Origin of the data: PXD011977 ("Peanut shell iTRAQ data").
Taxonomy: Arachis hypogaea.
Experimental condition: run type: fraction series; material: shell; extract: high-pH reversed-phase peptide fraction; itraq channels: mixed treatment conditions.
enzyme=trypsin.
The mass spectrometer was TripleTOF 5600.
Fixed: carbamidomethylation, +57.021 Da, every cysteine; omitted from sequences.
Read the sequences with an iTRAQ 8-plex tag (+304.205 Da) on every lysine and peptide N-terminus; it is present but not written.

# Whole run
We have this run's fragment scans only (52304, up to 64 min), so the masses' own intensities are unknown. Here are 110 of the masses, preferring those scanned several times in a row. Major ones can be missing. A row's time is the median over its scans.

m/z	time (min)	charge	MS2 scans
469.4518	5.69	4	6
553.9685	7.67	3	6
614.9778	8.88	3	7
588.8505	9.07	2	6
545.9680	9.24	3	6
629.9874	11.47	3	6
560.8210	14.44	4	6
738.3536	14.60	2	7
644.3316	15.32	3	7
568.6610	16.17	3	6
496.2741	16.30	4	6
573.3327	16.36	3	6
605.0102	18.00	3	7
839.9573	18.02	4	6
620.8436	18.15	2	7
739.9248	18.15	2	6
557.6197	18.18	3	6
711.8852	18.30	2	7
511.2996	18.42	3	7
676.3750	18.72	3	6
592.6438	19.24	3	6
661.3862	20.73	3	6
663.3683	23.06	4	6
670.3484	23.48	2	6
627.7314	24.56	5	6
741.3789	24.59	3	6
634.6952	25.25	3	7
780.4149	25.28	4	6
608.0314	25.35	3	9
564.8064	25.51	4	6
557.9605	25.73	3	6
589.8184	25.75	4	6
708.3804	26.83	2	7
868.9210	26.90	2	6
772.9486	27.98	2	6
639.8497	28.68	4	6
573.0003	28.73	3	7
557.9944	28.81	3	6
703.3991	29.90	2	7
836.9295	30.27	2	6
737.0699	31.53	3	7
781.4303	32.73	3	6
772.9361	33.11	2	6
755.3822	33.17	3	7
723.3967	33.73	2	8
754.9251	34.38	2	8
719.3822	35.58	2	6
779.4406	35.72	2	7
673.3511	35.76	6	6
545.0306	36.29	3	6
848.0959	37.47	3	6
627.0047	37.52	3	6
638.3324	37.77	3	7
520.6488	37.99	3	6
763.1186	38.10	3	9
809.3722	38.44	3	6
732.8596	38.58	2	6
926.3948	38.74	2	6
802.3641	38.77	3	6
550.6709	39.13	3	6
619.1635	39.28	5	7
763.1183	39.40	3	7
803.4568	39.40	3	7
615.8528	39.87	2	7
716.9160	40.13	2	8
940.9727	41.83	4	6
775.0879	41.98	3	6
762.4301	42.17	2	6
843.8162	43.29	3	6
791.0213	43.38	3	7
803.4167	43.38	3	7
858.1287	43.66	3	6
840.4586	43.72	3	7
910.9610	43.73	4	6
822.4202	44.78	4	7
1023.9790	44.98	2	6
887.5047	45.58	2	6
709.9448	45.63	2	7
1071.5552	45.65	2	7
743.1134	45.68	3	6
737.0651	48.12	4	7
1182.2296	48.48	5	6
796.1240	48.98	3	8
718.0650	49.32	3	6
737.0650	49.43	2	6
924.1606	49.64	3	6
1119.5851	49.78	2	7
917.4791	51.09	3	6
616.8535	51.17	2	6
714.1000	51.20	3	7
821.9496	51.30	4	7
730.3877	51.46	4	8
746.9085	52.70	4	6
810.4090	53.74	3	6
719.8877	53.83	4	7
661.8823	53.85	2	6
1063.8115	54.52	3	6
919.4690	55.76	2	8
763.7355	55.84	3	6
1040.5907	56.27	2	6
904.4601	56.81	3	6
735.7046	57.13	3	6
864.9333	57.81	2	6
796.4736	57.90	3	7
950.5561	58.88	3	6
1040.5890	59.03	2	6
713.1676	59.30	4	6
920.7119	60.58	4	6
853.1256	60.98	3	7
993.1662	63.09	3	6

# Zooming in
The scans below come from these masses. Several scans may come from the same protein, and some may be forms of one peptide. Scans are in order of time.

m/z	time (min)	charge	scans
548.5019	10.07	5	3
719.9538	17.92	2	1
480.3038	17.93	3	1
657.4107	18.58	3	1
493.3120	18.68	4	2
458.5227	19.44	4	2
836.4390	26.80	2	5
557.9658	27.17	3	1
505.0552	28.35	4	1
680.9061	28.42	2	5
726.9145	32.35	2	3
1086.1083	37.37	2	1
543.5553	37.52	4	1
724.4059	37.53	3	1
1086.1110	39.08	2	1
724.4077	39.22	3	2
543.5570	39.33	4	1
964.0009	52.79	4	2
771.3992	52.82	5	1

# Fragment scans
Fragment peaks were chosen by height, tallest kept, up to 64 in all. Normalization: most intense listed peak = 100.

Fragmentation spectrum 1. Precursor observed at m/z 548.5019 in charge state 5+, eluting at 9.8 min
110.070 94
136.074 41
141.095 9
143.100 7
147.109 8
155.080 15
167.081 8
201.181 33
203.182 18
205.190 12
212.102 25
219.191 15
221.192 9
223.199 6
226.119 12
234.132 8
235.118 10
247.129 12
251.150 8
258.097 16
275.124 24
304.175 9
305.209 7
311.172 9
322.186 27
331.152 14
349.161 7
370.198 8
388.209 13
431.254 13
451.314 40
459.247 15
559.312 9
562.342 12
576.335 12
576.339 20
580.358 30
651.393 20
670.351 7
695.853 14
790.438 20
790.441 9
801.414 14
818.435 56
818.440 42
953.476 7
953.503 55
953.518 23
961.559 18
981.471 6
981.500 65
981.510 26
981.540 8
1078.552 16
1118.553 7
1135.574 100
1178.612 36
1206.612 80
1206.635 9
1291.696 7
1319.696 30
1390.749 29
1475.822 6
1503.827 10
Candidates, best first: {"RDQNYPGAIAIHHPNVAEK": "near certain"}
Source protein: Protease 1 (P15636, Achromobacter lyticus), a common contaminant
Identified fragments: imm(H) = 110.070 | imm(Y) = 136.074 | internal PG = 155.080 | internal PN = 212.102 | internal PGA = 226.119 | internal HP = 235.118 | internal HH-CO = 247.129 | internal IH = 251.150 | internal HH = 275.124 | whole tag = 305.209 | internal PNV = 311.172 | internal AIH = 322.186 | internal HPN = 349.161 | internal IHH = 388.209 | y1 = 451.314 | internal AIHH = 459.247 | b2-NH3 = 559.312 | b2 = 576.339 | y2 = 580.358 | y3 = 651.393 | a4 = 790.441 | b4-NH3 = 801.414 | b4 = 818.440 | a5 = 953.503 | y6 = 961.559 | b5 = 981.510 | b6 = 1078.552 | b7-NH3 = 1118.553 | b7 = 1135.574 | a8 = 1178.612 | b8 = 1206.612 | a9 = 1291.696 | b9 = 1319.696 | a11 = 1475.822 | b11 = 1503.827

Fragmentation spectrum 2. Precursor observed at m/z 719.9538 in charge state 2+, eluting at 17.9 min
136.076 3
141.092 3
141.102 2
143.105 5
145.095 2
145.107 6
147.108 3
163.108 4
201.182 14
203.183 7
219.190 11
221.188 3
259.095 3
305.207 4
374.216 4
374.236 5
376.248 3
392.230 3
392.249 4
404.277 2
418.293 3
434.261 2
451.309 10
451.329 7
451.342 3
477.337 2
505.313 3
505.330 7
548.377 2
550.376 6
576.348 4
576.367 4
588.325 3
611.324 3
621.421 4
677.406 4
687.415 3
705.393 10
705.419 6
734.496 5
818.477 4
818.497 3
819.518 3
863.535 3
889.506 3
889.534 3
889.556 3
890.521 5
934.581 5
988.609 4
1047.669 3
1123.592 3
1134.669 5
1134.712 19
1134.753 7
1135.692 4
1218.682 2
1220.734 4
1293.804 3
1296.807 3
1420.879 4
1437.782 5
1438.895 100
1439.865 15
Candidates, best first: {"SLAEIAVK": "near certain"}
Source protein: T-complex protein 1 subunit epsilon (Ahy_B10g101769, A0A444X0C6)
Identified fragments: b1 = 392.249 | a2 = 477.337 | b2 = 505.330 | a3 = 548.377 | y2 = 550.376 | b3 = 576.367 | y3 = 621.421 | b4 = 705.419 | y4 = 734.496 | b5 = 818.497 | y5 = 863.535 | b6 = 889.534 | y6 = 934.581 | b7 = 988.609 | y7 = 1047.669

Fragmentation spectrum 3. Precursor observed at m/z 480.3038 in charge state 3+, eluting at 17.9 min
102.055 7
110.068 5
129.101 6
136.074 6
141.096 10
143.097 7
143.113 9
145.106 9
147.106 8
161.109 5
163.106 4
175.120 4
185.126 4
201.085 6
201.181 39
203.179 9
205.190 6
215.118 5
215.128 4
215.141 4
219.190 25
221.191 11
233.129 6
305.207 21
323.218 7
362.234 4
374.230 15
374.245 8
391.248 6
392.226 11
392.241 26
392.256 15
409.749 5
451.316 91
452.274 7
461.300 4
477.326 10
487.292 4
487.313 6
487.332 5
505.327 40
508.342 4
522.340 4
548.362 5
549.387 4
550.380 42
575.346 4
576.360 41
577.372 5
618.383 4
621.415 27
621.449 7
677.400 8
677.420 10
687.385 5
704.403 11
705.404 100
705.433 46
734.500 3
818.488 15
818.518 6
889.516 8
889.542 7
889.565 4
Same neutral mass as scan 2, in a different charge state and at about the same time. The peaks in common include scan 2's b2, b3, b4, b5, b6, y2, y3 and y4.
Candidates, best first: {"SLAEIAVK": "near certain"}
Source protein: T-complex protein 1 subunit epsilon (Ahy_B10g101769, A0A444X0C6)
Identified fragments: imm(E) = 102.055 | internal LA = 185.126 | internal AE = 201.085 | b1 = 392.241 | y1 = 451.316 | a2 = 477.326 | b2-H2O = 487.313 | b2 = 505.327 | a3 = 548.362 | y2 = 550.380 | b3 = 576.360 | y3 = 621.415 | b4-H2O = 687.385 | b4 = 705.404 | y4 = 734.500 | b5 = 818.488 | b6 = 889.516

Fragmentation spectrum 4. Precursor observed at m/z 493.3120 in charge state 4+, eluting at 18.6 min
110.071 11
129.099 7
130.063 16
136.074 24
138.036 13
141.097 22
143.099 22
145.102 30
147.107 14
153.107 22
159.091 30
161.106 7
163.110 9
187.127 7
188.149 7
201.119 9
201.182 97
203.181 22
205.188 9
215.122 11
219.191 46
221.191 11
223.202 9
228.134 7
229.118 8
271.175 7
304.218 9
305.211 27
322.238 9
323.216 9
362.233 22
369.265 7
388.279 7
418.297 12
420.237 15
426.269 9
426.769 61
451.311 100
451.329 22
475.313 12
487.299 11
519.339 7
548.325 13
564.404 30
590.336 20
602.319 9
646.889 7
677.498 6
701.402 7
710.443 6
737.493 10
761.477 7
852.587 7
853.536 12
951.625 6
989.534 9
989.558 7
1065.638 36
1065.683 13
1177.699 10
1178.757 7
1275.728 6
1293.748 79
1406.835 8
Candidates, best first: {"KDVNLDLIK": "near certain"}
Source protein: T-complex protein 1 subunit epsilon (Ahy_B10g101769, A0A444X0C6)
Identified fragments: whole tag = 305.211 | b1++ = 369.265 | b2++ = 426.769 | y1 = 451.311 | y2 = 564.404 | y3 = 677.498 | b3 = 951.625 | b4 = 1065.638 | b5 = 1178.757 | b6-H2O = 1275.728 | b6 = 1293.748 | b7 = 1406.835

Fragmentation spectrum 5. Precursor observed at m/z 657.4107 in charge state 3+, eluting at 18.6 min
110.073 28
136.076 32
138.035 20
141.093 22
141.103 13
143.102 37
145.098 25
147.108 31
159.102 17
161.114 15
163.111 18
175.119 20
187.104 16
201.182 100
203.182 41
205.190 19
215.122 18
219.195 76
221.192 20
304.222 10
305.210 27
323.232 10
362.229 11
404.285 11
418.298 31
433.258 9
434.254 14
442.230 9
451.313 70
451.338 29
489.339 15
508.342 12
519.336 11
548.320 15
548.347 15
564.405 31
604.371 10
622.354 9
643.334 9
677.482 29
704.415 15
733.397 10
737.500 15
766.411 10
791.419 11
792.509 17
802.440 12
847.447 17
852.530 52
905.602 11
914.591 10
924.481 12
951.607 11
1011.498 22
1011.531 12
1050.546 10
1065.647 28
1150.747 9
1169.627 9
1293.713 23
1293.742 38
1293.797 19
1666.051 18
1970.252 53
Same neutral mass as scan 4, in a different charge state and at about the same time. Shared peaks include that scan's b3, b4, b6, y1, y2 and y3.
Candidates, best first: {"KDVNLDLIK": "very likely"}
Source protein: T-complex protein 1 subunit epsilon (Ahy_B10g101769, A0A444X0C6)
Identified fragments: whole tag = 305.210 | internal DVNL = 442.230 | y1 = 451.313 | y2 = 564.405 | y3 = 677.482 | b1 = 737.500 | y4 = 792.509 | b2 = 852.530 | y5 = 905.602 | b3 = 951.607 | b4 = 1065.647 | b6 = 1293.742

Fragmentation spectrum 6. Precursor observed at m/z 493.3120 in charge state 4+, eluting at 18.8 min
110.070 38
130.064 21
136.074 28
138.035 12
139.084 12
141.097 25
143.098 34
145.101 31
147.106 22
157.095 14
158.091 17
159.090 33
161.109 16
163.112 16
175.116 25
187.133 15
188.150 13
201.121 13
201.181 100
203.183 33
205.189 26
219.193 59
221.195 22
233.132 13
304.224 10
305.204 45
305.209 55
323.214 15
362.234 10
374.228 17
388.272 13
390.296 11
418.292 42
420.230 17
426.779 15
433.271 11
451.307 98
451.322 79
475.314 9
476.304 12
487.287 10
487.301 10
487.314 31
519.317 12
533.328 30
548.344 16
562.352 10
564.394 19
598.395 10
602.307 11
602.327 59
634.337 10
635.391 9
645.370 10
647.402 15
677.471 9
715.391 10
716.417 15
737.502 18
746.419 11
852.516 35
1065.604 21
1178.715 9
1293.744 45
The same precursor as scan 4 and at about the same time. The peaks in common include scan 4's b2++, b6, y1 and y2.
Candidates, best first: {"KDVNLDLIK": "very likely"}
Source protein: T-complex protein 1 subunit epsilon (Ahy_B10g101769, A0A444X0C6)
Identified fragments: whole tag = 305.209 | b2++ = 426.779 | y1 = 451.322 | b3++ = 476.304 | b4++ = 533.328 | y2 = 564.394 | y3 = 677.471 | b1 = 737.502 | b2 = 852.516 | b5 = 1178.715 | b6 = 1293.744

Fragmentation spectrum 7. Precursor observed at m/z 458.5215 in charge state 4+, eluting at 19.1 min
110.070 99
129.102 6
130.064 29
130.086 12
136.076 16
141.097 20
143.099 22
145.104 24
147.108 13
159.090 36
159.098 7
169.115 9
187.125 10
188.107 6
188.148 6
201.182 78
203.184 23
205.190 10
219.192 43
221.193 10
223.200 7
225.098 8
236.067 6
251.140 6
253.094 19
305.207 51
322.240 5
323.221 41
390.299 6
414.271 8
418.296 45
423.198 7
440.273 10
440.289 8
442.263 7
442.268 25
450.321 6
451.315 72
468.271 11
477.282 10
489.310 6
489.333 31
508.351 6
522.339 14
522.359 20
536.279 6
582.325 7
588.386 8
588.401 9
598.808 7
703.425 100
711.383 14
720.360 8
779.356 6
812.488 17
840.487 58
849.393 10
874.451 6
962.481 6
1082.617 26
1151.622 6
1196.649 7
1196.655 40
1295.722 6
Candidates, best first: {"IAVDHLENIAK": "very likely"}
Source protein: T-complex protein 1 subunit epsilon (Ahy_B10g101769, A0A444X0C6)
Identified fragments: imm(H) = 110.070 | internal DH-CO = 225.098 | internal DH = 253.094 | a1 = 390.299 | b1 = 418.296 | internal AVDH = 423.198 | y1 = 451.315 | b6++ = 477.282 | b2 = 489.333 | y2 = 522.359 | b3 = 588.401 | b4 = 703.425 | a5 = 812.488 | b5 = 840.487 | b7 = 1082.617 | b8 = 1196.655

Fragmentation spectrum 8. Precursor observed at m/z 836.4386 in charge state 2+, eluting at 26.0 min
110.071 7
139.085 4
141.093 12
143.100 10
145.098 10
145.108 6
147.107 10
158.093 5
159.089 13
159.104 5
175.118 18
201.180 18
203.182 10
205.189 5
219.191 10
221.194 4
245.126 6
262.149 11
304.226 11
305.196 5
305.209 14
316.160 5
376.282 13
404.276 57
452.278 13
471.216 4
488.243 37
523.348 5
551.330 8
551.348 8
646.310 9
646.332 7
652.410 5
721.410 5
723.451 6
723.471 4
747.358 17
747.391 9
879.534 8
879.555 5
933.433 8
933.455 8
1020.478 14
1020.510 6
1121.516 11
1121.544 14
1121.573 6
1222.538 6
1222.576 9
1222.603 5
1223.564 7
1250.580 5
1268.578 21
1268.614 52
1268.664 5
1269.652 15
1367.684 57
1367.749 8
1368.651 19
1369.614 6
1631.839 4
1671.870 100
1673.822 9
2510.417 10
Candidates, best first: {"VFTSWTGGGAAASR": "near certain"}
Source protein: Protease 1 (P15636, Achromobacter lyticus), a common contaminant
Identified fragments: y1-NH3 = 158.093 | imm(W) = 159.089 | y1 = 175.118 | y2-NH3 = 245.126 | y2 = 262.149 | y3-NH3 = 316.160 | a1 = 376.282 | b1 = 404.276 | a2 = 523.348 | b2 = 551.348 | y8 = 646.332 | b3 = 652.410 | b4-H2O = 721.410 | y10 = 933.455 | y11 = 1020.478 | y12 = 1121.544 | y13-H2O = 1250.580 | y13 = 1268.614 | b10 = 1268.664 | prec = 1671.870

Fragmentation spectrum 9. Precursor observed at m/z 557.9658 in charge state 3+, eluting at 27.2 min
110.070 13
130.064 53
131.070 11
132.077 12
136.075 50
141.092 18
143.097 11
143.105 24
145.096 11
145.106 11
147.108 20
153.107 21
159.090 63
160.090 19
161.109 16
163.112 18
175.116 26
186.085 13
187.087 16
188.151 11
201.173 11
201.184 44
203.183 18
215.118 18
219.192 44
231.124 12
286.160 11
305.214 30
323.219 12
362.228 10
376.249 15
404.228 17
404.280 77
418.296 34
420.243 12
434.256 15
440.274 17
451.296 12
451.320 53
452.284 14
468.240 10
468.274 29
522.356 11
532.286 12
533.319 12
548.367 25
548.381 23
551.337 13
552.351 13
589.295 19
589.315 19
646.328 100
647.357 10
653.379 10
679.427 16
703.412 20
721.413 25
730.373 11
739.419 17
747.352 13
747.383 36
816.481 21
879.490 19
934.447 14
The same neutral mass as scan 8, at another charge. Shared peaks include that scan's b1, y1 and y8.
Candidates, best first: {"VFTSWTGGGAAASR": "near certain"}
Source protein: Protease 1 (P15636, Achromobacter lyticus), a common contaminant
Identified fragments: imm(W) = 159.090 | y1 = 175.116 | whole tag = 305.214 | y4 = 404.228 | b1 = 404.280 | y6 = 532.286 | y7 = 589.315 | y8 = 646.328 | b4-H2O = 721.413 | b4 = 739.419 | y9 = 747.383

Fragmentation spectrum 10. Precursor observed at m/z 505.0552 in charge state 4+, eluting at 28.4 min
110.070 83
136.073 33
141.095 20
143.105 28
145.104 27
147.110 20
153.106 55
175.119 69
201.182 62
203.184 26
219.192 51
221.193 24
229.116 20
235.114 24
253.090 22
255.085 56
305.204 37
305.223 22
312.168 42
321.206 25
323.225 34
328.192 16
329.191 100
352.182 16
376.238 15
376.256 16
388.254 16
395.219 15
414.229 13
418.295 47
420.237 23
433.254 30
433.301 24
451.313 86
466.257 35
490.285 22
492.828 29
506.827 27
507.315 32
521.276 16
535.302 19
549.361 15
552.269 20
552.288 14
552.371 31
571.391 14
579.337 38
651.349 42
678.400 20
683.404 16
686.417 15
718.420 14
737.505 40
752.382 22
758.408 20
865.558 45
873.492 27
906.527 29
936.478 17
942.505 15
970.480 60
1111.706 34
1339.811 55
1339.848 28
Candidates, best first: {"KQFVIDVLHPGR": "near certain"}
Source protein: 40S ribosomal protein S24 (Ahy_A02g007789, A0A445EDF5)
Identified fragments: imm(H) = 110.070 | y1 = 175.119 | y3-NH3 = 312.168 | y3 = 329.191 | y4 = 466.257 | b3++ = 506.827 | y5 = 579.337 | y6 = 678.400 | b1 = 737.505 | b2 = 865.558 | y8 = 906.527 | b4 = 1111.706 | b6 = 1339.811

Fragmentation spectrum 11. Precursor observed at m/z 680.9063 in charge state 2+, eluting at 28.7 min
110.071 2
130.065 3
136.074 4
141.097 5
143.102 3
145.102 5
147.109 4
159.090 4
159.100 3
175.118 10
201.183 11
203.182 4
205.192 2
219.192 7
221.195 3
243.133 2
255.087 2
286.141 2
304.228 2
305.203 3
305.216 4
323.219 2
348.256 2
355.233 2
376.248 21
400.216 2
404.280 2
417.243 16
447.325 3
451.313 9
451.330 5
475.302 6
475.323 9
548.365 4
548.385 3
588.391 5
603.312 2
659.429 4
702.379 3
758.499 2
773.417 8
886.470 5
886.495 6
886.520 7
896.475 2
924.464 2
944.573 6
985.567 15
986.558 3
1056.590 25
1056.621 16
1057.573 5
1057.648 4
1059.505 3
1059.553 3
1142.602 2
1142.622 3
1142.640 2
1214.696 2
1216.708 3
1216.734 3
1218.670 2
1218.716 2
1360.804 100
Candidates, best first: {"AVLAVADLER": "near certain"}
Source protein: T-complex protein 1 subunit epsilon (Ahy_B10g101769, A0A444X0C6)
Identified fragments: y1 = 175.118 | internal VAD = 286.141 | a1 = 348.256 | internal LAVA = 355.233 | b1 = 376.248 | y3-NH3 = 400.216 | y3 = 417.243 | a2 = 447.325 | b2 = 475.323 | b3 = 588.391 | y5 = 603.312 | b4 = 659.429 | y6 = 702.379 | b5 = 758.499 | y7 = 773.417 | y8 = 886.495 | b7 = 944.573 | y9 = 985.567 | b8 = 1057.648 | prec = 1360.804

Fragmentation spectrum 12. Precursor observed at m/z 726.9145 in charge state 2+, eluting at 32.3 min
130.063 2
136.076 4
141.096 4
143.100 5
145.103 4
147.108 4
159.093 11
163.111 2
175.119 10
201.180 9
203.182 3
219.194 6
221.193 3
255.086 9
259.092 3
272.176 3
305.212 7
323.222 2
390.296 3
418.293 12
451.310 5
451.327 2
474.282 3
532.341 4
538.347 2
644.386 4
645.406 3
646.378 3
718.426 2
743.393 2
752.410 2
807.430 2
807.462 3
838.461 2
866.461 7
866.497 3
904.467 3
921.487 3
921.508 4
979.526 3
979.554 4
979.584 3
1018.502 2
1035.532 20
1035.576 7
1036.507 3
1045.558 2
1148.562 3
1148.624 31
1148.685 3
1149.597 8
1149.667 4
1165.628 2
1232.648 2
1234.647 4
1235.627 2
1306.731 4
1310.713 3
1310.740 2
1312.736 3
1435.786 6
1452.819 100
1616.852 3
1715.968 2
Candidates, best first: {"INNYGIWLR": "near certain"}
Source protein: 60S ribosomal protein L18a (Ahy_A10g051342, A0A445BCH7)
Identified fragments: imm(Y) = 136.076 | imm(W) = 159.093 | y1 = 175.119 | whole tag = 305.212 | a1 = 390.296 | b1 = 418.293 | y3 = 474.282 | b2 = 532.341 | y5 = 644.386 | b3 = 646.378 | y6 = 807.462 | b5 = 866.461 | y7-NH3 = 904.467 | y7 = 921.487 | b6 = 979.554 | y8-NH3 = 1018.502 | y8 = 1035.532 | b7-NH3 = 1148.624 | b7 = 1165.628 | prec = 1452.819

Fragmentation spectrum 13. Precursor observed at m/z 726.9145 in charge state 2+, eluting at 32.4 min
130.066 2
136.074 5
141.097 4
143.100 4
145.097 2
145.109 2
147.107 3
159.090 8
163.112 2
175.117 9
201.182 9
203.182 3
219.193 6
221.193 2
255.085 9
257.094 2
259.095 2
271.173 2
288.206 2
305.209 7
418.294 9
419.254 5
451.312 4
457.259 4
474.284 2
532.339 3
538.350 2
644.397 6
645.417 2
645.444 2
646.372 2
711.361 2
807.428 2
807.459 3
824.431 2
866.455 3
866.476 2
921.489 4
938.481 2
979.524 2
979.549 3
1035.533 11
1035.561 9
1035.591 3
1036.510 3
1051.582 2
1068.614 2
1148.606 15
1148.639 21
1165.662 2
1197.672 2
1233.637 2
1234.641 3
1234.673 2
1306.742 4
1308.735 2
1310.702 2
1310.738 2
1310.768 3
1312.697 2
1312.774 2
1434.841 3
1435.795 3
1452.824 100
The same precursor as scan 12 and at about the same time. Recurring here: scan 12's b5, b6, y1, y3, y5, y6, y7 and y8.
Candidates, best first: {"INNYGIWLR": "near certain"}
Source protein: 60S ribosomal protein L18a (Ahy_A10g051342, A0A445BCH7)
Identified fragments: imm(Y) = 136.074 | imm(W) = 159.090 | y1 = 175.117 | y2-NH3 = 271.173 | y2 = 288.206 | b1 = 418.294 | y3-NH3 = 457.259 | y3 = 474.284 | b2 = 532.339 | y5 = 644.397 | b3 = 646.372 | y6 = 807.459 | b5 = 866.476 | y7 = 921.489 | b6 = 979.549 | y8 = 1035.533 | b7-NH3 = 1148.606 | prec = 1452.824

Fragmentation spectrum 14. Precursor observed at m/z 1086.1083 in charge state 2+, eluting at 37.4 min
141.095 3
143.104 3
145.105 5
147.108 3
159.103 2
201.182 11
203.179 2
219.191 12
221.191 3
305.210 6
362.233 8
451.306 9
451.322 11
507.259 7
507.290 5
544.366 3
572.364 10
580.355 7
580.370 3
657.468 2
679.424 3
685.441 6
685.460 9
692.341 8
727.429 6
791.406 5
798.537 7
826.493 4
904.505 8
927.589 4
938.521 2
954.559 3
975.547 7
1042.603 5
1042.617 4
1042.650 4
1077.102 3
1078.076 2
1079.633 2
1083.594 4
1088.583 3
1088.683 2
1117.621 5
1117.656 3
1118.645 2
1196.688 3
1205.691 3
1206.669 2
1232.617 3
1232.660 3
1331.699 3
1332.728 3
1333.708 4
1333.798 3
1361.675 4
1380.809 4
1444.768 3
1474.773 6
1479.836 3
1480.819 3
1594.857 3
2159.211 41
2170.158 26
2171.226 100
Candidates, best first: {"SN(+0.98)GQVLAINEIFEK": "very likely", "SNGQ(+0.98)VLAINEIFEK": "long shot"}
Source protein: 60S ribosomal protein L18a (Ahy_A10g051342, A0A445BCH7)
Identified fragments under the best match: whole tag = 305.210 | y1 = 451.322 | y2 = 580.355 | b4 = 692.341 | y3 = 727.429 | b5 = 791.406 | b6 = 904.505 | b7 = 975.547 | prec-H2O++ = 1077.102 | y6 = 1083.594 | y7 = 1196.688 | b10 = 1331.699 | y9 = 1380.809 | b11 = 1444.768

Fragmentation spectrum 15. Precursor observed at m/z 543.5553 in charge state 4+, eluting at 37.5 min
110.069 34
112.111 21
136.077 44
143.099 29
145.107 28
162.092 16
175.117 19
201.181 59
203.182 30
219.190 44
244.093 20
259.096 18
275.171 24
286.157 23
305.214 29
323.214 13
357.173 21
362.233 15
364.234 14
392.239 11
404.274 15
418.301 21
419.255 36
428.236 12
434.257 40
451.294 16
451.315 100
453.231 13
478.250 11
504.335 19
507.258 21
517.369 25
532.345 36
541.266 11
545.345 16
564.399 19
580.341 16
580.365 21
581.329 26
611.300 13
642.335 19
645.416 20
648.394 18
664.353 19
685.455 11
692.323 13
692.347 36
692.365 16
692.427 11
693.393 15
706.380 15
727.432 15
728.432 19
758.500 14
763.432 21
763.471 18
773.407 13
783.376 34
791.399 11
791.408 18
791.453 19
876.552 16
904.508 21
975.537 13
The same neutral mass as scan 14, at another charge and at about the same time. Recurring here: that scan's b4, b5, b6, b7, y1, y2 and y3.
Candidates, best first: {"SN(+0.98)GQVLAINEIFEK": "very likely", "SNGQ(+0.98)VLAINEIFEK": "long shot"}
Source protein: 60S ribosomal protein L18a (Ahy_A10g051342, A0A445BCH7)
Identified fragments under the best match: whole tag = 305.214 | b1 = 392.239 | y1 = 451.315 | y2 = 580.365 | a4 = 664.353 | b4 = 692.347 | y3 = 727.432 | b5-H2O = 773.407 | b5 = 791.408 | b6 = 904.508 | b7 = 975.537

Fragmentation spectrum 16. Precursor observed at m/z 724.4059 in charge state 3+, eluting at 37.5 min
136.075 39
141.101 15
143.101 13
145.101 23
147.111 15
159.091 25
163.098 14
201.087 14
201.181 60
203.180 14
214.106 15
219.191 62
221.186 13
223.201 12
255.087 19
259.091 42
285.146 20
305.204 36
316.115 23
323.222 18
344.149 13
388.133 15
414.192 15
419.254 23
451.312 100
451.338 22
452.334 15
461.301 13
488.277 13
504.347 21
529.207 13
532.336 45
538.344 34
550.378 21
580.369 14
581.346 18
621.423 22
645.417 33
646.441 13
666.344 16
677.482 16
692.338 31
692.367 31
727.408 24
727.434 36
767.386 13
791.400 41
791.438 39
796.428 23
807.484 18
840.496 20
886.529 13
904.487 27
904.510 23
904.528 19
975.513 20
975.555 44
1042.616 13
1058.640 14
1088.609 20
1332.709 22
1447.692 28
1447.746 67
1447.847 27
Same neutral mass as scan 15, in a different charge state and at about the same time. The peaks in common include scan 15's b4, b6, b7, y1, y2 and y3.
Candidates, best first: {"SN(+0.98)GQVLAINEIFEK": "very likely", "SNGQ(+0.98)VLAINEIFEK": "long shot"}
Source protein: 60S ribosomal protein L18a (Ahy_A10g051342, A0A445BCH7)
Identified fragments under the best match: y1 = 451.312 | y2 = 580.369 | b4 = 692.338 | y3 = 727.434 | b5 = 791.438 | b6 = 904.510 | b7 = 975.555 | b8 = 1088.609

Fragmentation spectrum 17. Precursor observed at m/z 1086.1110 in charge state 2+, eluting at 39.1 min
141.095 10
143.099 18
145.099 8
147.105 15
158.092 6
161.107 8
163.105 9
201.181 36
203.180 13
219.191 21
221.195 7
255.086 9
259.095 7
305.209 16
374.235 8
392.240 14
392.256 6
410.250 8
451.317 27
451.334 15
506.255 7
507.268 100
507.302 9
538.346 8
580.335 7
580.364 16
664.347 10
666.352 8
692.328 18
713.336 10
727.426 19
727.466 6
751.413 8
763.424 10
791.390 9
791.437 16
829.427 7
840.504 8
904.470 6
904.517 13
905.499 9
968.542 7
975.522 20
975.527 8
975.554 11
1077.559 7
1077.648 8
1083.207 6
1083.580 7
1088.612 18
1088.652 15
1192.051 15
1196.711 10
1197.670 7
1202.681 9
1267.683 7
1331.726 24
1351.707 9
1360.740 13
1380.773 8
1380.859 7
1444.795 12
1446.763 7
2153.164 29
The same precursor as scan 14, but 2 min later. Recurring here: scan 14's b6, b7, b10, b11, y1, y2, y3 and y6.
Candidates, best first: {"SN(+0.98)GQVLAINEIFEK": "near certain"}
Source protein: 60S ribosomal protein L18a (Ahy_A10g051342, A0A445BCH7)
Identified fragments: b1 = 392.240 | y1 = 451.317 | b2 = 507.268 | y2 = 580.364 | y3 = 727.426 | y4 = 840.504 | b6 = 904.517 | b7 = 975.554 | y6 = 1083.580 | b8 = 1088.612 | b9 = 1202.681 | b10 = 1331.726 | b11 = 1444.795

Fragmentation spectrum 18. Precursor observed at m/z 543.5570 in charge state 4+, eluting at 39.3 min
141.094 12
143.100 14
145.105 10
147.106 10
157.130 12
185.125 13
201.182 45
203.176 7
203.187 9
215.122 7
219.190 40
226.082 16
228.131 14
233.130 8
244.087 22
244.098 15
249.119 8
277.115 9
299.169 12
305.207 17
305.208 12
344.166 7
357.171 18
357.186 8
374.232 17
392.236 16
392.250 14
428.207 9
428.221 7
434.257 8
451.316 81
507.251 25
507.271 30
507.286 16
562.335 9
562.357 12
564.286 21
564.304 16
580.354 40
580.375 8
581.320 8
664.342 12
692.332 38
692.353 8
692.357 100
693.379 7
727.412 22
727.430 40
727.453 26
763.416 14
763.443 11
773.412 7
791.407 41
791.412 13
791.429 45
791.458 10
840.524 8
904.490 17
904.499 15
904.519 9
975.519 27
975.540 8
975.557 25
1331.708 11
The same neutral mass as scan 16, at another charge, but 2 min later. Shared peaks include scan 16's b4, b6, b7, y1 and y3.
Candidates, best first: {"SN(+0.98)GQVLAINEIFEK": "near certain"}
Source protein: 60S ribosomal protein L18a (Ahy_A10g051342, A0A445BCH7)
Identified fragments: internal AIN = 299.169 | b1 = 392.250 | y1 = 451.316 | b2 = 507.271 | y2-H2O = 562.357 | b3 = 564.286 | y2 = 580.354 | b4 = 692.353 | y3 = 727.430 | b5-H2O = 773.412 | b5 = 791.412 | y4 = 840.524 | b6 = 904.499 | b7 = 975.540 | b10 = 1331.708

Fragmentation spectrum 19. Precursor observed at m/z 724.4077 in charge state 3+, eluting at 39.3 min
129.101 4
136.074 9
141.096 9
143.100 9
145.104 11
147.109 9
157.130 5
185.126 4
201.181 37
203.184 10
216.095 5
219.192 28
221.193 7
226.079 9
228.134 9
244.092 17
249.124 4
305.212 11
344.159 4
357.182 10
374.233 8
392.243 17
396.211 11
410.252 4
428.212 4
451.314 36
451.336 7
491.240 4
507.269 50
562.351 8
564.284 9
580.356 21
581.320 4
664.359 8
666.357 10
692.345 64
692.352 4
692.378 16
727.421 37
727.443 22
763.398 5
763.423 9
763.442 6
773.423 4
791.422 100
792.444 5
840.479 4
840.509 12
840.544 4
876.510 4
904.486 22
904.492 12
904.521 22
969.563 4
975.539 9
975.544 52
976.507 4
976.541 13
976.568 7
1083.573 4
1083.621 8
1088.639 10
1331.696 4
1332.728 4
The same neutral mass as scan 14, in a different charge state, but 2 min later. Recurring here: that scan's b5, b6, b7, b10, y1, y2, y3 and y6.
Candidates, best first: {"SN(+0.98)GQVLAINEIFEK": "near certain"}
Source protein: 60S ribosomal protein L18a (Ahy_A10g051342, A0A445BCH7)
Identified fragments: whole tag = 305.212 | b1 = 392.243 | internal AINE = 428.212 | y1 = 451.314 | b2 = 507.269 | y2-H2O = 562.351 | b3 = 564.284 | y2 = 580.356 | b4 = 692.352 | y3 = 727.421 | a5 = 763.423 | b5-H2O = 773.423 | b5 = 791.422 | y4 = 840.509 | a6 = 876.510 | b6 = 904.492 | y5 = 969.563 | b7 = 975.539 | y6 = 1083.573 | b8 = 1088.639 | b10 = 1331.696

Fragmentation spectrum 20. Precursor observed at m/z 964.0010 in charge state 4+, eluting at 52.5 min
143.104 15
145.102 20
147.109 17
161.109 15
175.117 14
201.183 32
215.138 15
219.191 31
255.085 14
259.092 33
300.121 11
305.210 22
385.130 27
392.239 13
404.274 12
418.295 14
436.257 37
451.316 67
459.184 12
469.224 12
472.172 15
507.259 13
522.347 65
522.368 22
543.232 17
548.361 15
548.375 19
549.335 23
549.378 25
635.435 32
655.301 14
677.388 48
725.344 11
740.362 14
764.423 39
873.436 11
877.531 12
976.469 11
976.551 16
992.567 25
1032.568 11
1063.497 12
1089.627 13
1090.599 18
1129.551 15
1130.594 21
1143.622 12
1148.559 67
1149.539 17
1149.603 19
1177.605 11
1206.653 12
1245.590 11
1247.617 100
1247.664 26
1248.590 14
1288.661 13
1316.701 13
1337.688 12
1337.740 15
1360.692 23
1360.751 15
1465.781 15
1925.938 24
Candidates, best first: {"MLQSPDGDVIITNDGATILEQMDVDNQIAK": "near certain"}
Source protein: T-complex protein 1 subunit epsilon (Ahy_B10g101769, A0A444X0C6)
Identified fragments: internal IT = 215.138 | whole tag = 305.210 | internal PDGD = 385.130 | b1 = 436.257 | y1 = 451.316 | y2 = 522.347 | b2 = 549.335 | y3 = 635.435 | b3 = 677.388 | b4 = 764.423 | y5 = 877.531 | y6 = 992.567 | b8 = 1148.559 | y8 = 1206.653 | b9 = 1247.617 | y9 = 1337.688 | b10 = 1360.692 | y10 = 1465.781

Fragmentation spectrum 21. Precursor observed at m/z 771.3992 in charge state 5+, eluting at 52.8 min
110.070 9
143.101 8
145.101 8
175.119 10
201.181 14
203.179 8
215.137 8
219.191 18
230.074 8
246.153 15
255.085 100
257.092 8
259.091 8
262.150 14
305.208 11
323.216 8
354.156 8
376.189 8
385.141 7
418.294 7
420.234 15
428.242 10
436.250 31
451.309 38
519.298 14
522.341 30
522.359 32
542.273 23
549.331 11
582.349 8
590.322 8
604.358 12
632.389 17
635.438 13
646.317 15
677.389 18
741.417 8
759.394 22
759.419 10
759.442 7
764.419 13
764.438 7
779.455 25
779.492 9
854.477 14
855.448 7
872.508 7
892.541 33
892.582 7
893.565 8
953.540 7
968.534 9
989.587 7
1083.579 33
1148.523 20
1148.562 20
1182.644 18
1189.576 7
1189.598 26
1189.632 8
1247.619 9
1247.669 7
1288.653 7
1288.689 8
Same neutral mass as scan 20, in a different charge state and at about the same time. Shared peaks include scan 20's b2, b3, b4, b8, b9, y1, y2 and y3.
Candidates, best first: {"MLQSPDGDVIITNDGATILEQMDVDNQIAK": "very likely"}
Source protein: T-complex protein 1 subunit epsilon (Ahy_B10g101769, A0A444X0C6)
Identified fragments: whole tag = 305.208 | b1 = 436.250 | y1 = 451.309 | y2 = 522.359 | b2 = 549.331 | y3 = 635.438 | b3 = 677.389 | b4 = 764.419 | b8 = 1148.562 | y8-NH3 = 1189.632 | b9 = 1247.619
Likely interfering peptide: DVIFLPISGLVGTNMK, charge 3, m/z 771.45; its peaks: b3 = 632.389 | b4 = 779.455 | b5 = 892.541 | y6 = 953.540 | b6 = 989.587

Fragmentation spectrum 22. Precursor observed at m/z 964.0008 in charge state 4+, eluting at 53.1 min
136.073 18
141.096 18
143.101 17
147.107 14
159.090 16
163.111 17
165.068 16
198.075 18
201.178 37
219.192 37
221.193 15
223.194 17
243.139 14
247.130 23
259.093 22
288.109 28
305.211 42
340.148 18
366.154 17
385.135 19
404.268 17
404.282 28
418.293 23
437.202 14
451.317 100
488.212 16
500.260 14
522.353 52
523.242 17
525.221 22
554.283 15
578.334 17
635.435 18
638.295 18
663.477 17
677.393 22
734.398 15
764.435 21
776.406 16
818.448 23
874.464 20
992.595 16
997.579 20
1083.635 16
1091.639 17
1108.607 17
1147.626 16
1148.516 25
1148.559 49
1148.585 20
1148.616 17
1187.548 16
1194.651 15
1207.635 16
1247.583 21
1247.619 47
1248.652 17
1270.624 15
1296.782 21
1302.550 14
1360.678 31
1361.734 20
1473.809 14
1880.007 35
Same precursor as scan 20. Recurring here: scan 20's b3, b4, b8, b9, y1, y2 and y3.
Candidates, best first: {"MLQSPDGDVIITNDGATILEQMDVDNQIAK": "very likely"}
Source protein: T-complex protein 1 subunit epsilon (Ahy_B10g101769, A0A444X0C6)
Identified fragments: whole tag = 305.211 | internal PDGD = 385.135 | y1 = 451.317 | y2 = 522.353 | y3 = 635.435 | b3 = 677.393 | b4 = 764.435 | y7 = 1091.639 | b8 = 1148.559 | b9 = 1247.619 | b11 = 1473.809

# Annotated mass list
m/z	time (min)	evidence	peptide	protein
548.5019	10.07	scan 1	RDQNYPGAIAIHHPNVAEK	Protease 1 (P15636) of Achromobacter lyticus, a contaminant
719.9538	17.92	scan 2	SLAEIAVK	T-complex protein 1 subunit epsilon (A0A444X0C6)
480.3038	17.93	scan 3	SLAEIAVK	T-complex protein 1 subunit epsilon (A0A444X0C6)
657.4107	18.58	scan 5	KDVNLDLIK	T-complex protein 1 subunit epsilon (A0A444X0C6)
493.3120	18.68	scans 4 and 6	KDVNLDLIK	T-complex protein 1 subunit epsilon (A0A444X0C6)
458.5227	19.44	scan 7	IAVDHLENIAK	T-complex protein 1 subunit epsilon (A0A444X0C6)
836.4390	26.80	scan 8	VFTSWTGGGAAASR	Protease 1 (P15636) of Achromobacter lyticus, a contaminant
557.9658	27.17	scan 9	VFTSWTGGGAAASR	Protease 1 (P15636) of Achromobacter lyticus, a contaminant
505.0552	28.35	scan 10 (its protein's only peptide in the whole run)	KQFVIDVLHPGR	40S ribosomal protein S24 (A0A445EDF5) (rests on one peptide)
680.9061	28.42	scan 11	AVLAVADLER	T-complex protein 1 subunit epsilon (A0A444X0C6)
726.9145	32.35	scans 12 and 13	INNYGIWLR	60S ribosomal protein L18a (A0A445BCH7)
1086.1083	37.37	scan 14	SN(+0.98)GQVLAINEIFEK (site uncertain)	60S ribosomal protein L18a (A0A445BCH7)
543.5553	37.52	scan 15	SN(+0.98)GQVLAINEIFEK (site uncertain)	60S ribosomal protein L18a (A0A445BCH7)
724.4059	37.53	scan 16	SN(+0.98)GQVLAINEIFEK (site uncertain)	60S ribosomal protein L18a (A0A445BCH7)
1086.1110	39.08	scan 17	SN(+0.98)GQVLAINEIFEK	60S ribosomal protein L18a (A0A445BCH7)
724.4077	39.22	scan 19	SN(+0.98)GQVLAINEIFEK	60S ribosomal protein L18a (A0A445BCH7)
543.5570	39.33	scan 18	SN(+0.98)GQVLAINEIFEK	60S ribosomal protein L18a (A0A445BCH7)
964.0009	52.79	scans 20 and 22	MLQSPDGDVIITNDGATILEQMDVDNQIAK	T-complex protein 1 subunit epsilon (A0A444X0C6)
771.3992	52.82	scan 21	MLQSPDGDVIITNDGATILEQMDVDNQIAK	T-complex protein 1 subunit epsilon (A0A444X0C6)

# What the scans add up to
- Scans 1, 8 and 9: 2 peptides of Protease 1 (P15636, Achromobacter lyticus), a common contaminant. These scans cover residues 342-360 and 435-448 of its 653 residues.
- Scans 2, 3, 4, 5, 6, 7, 11, 20, 21 and 22: 5 peptides of T-complex protein 1 subunit epsilon (Ahy_B10g101769, A0A444X0C6). These scans cover residues 56-85, 139-149 and 180-206 of its 591 residues.
- Scans 12, 13, 14, 15, 16, 17, 18 and 19: 2 peptides of 60S ribosomal protein L18a (Ahy_A10g051342, A0A445BCH7). These scans cover residues 56-69 and 74-82 of its 178 residues.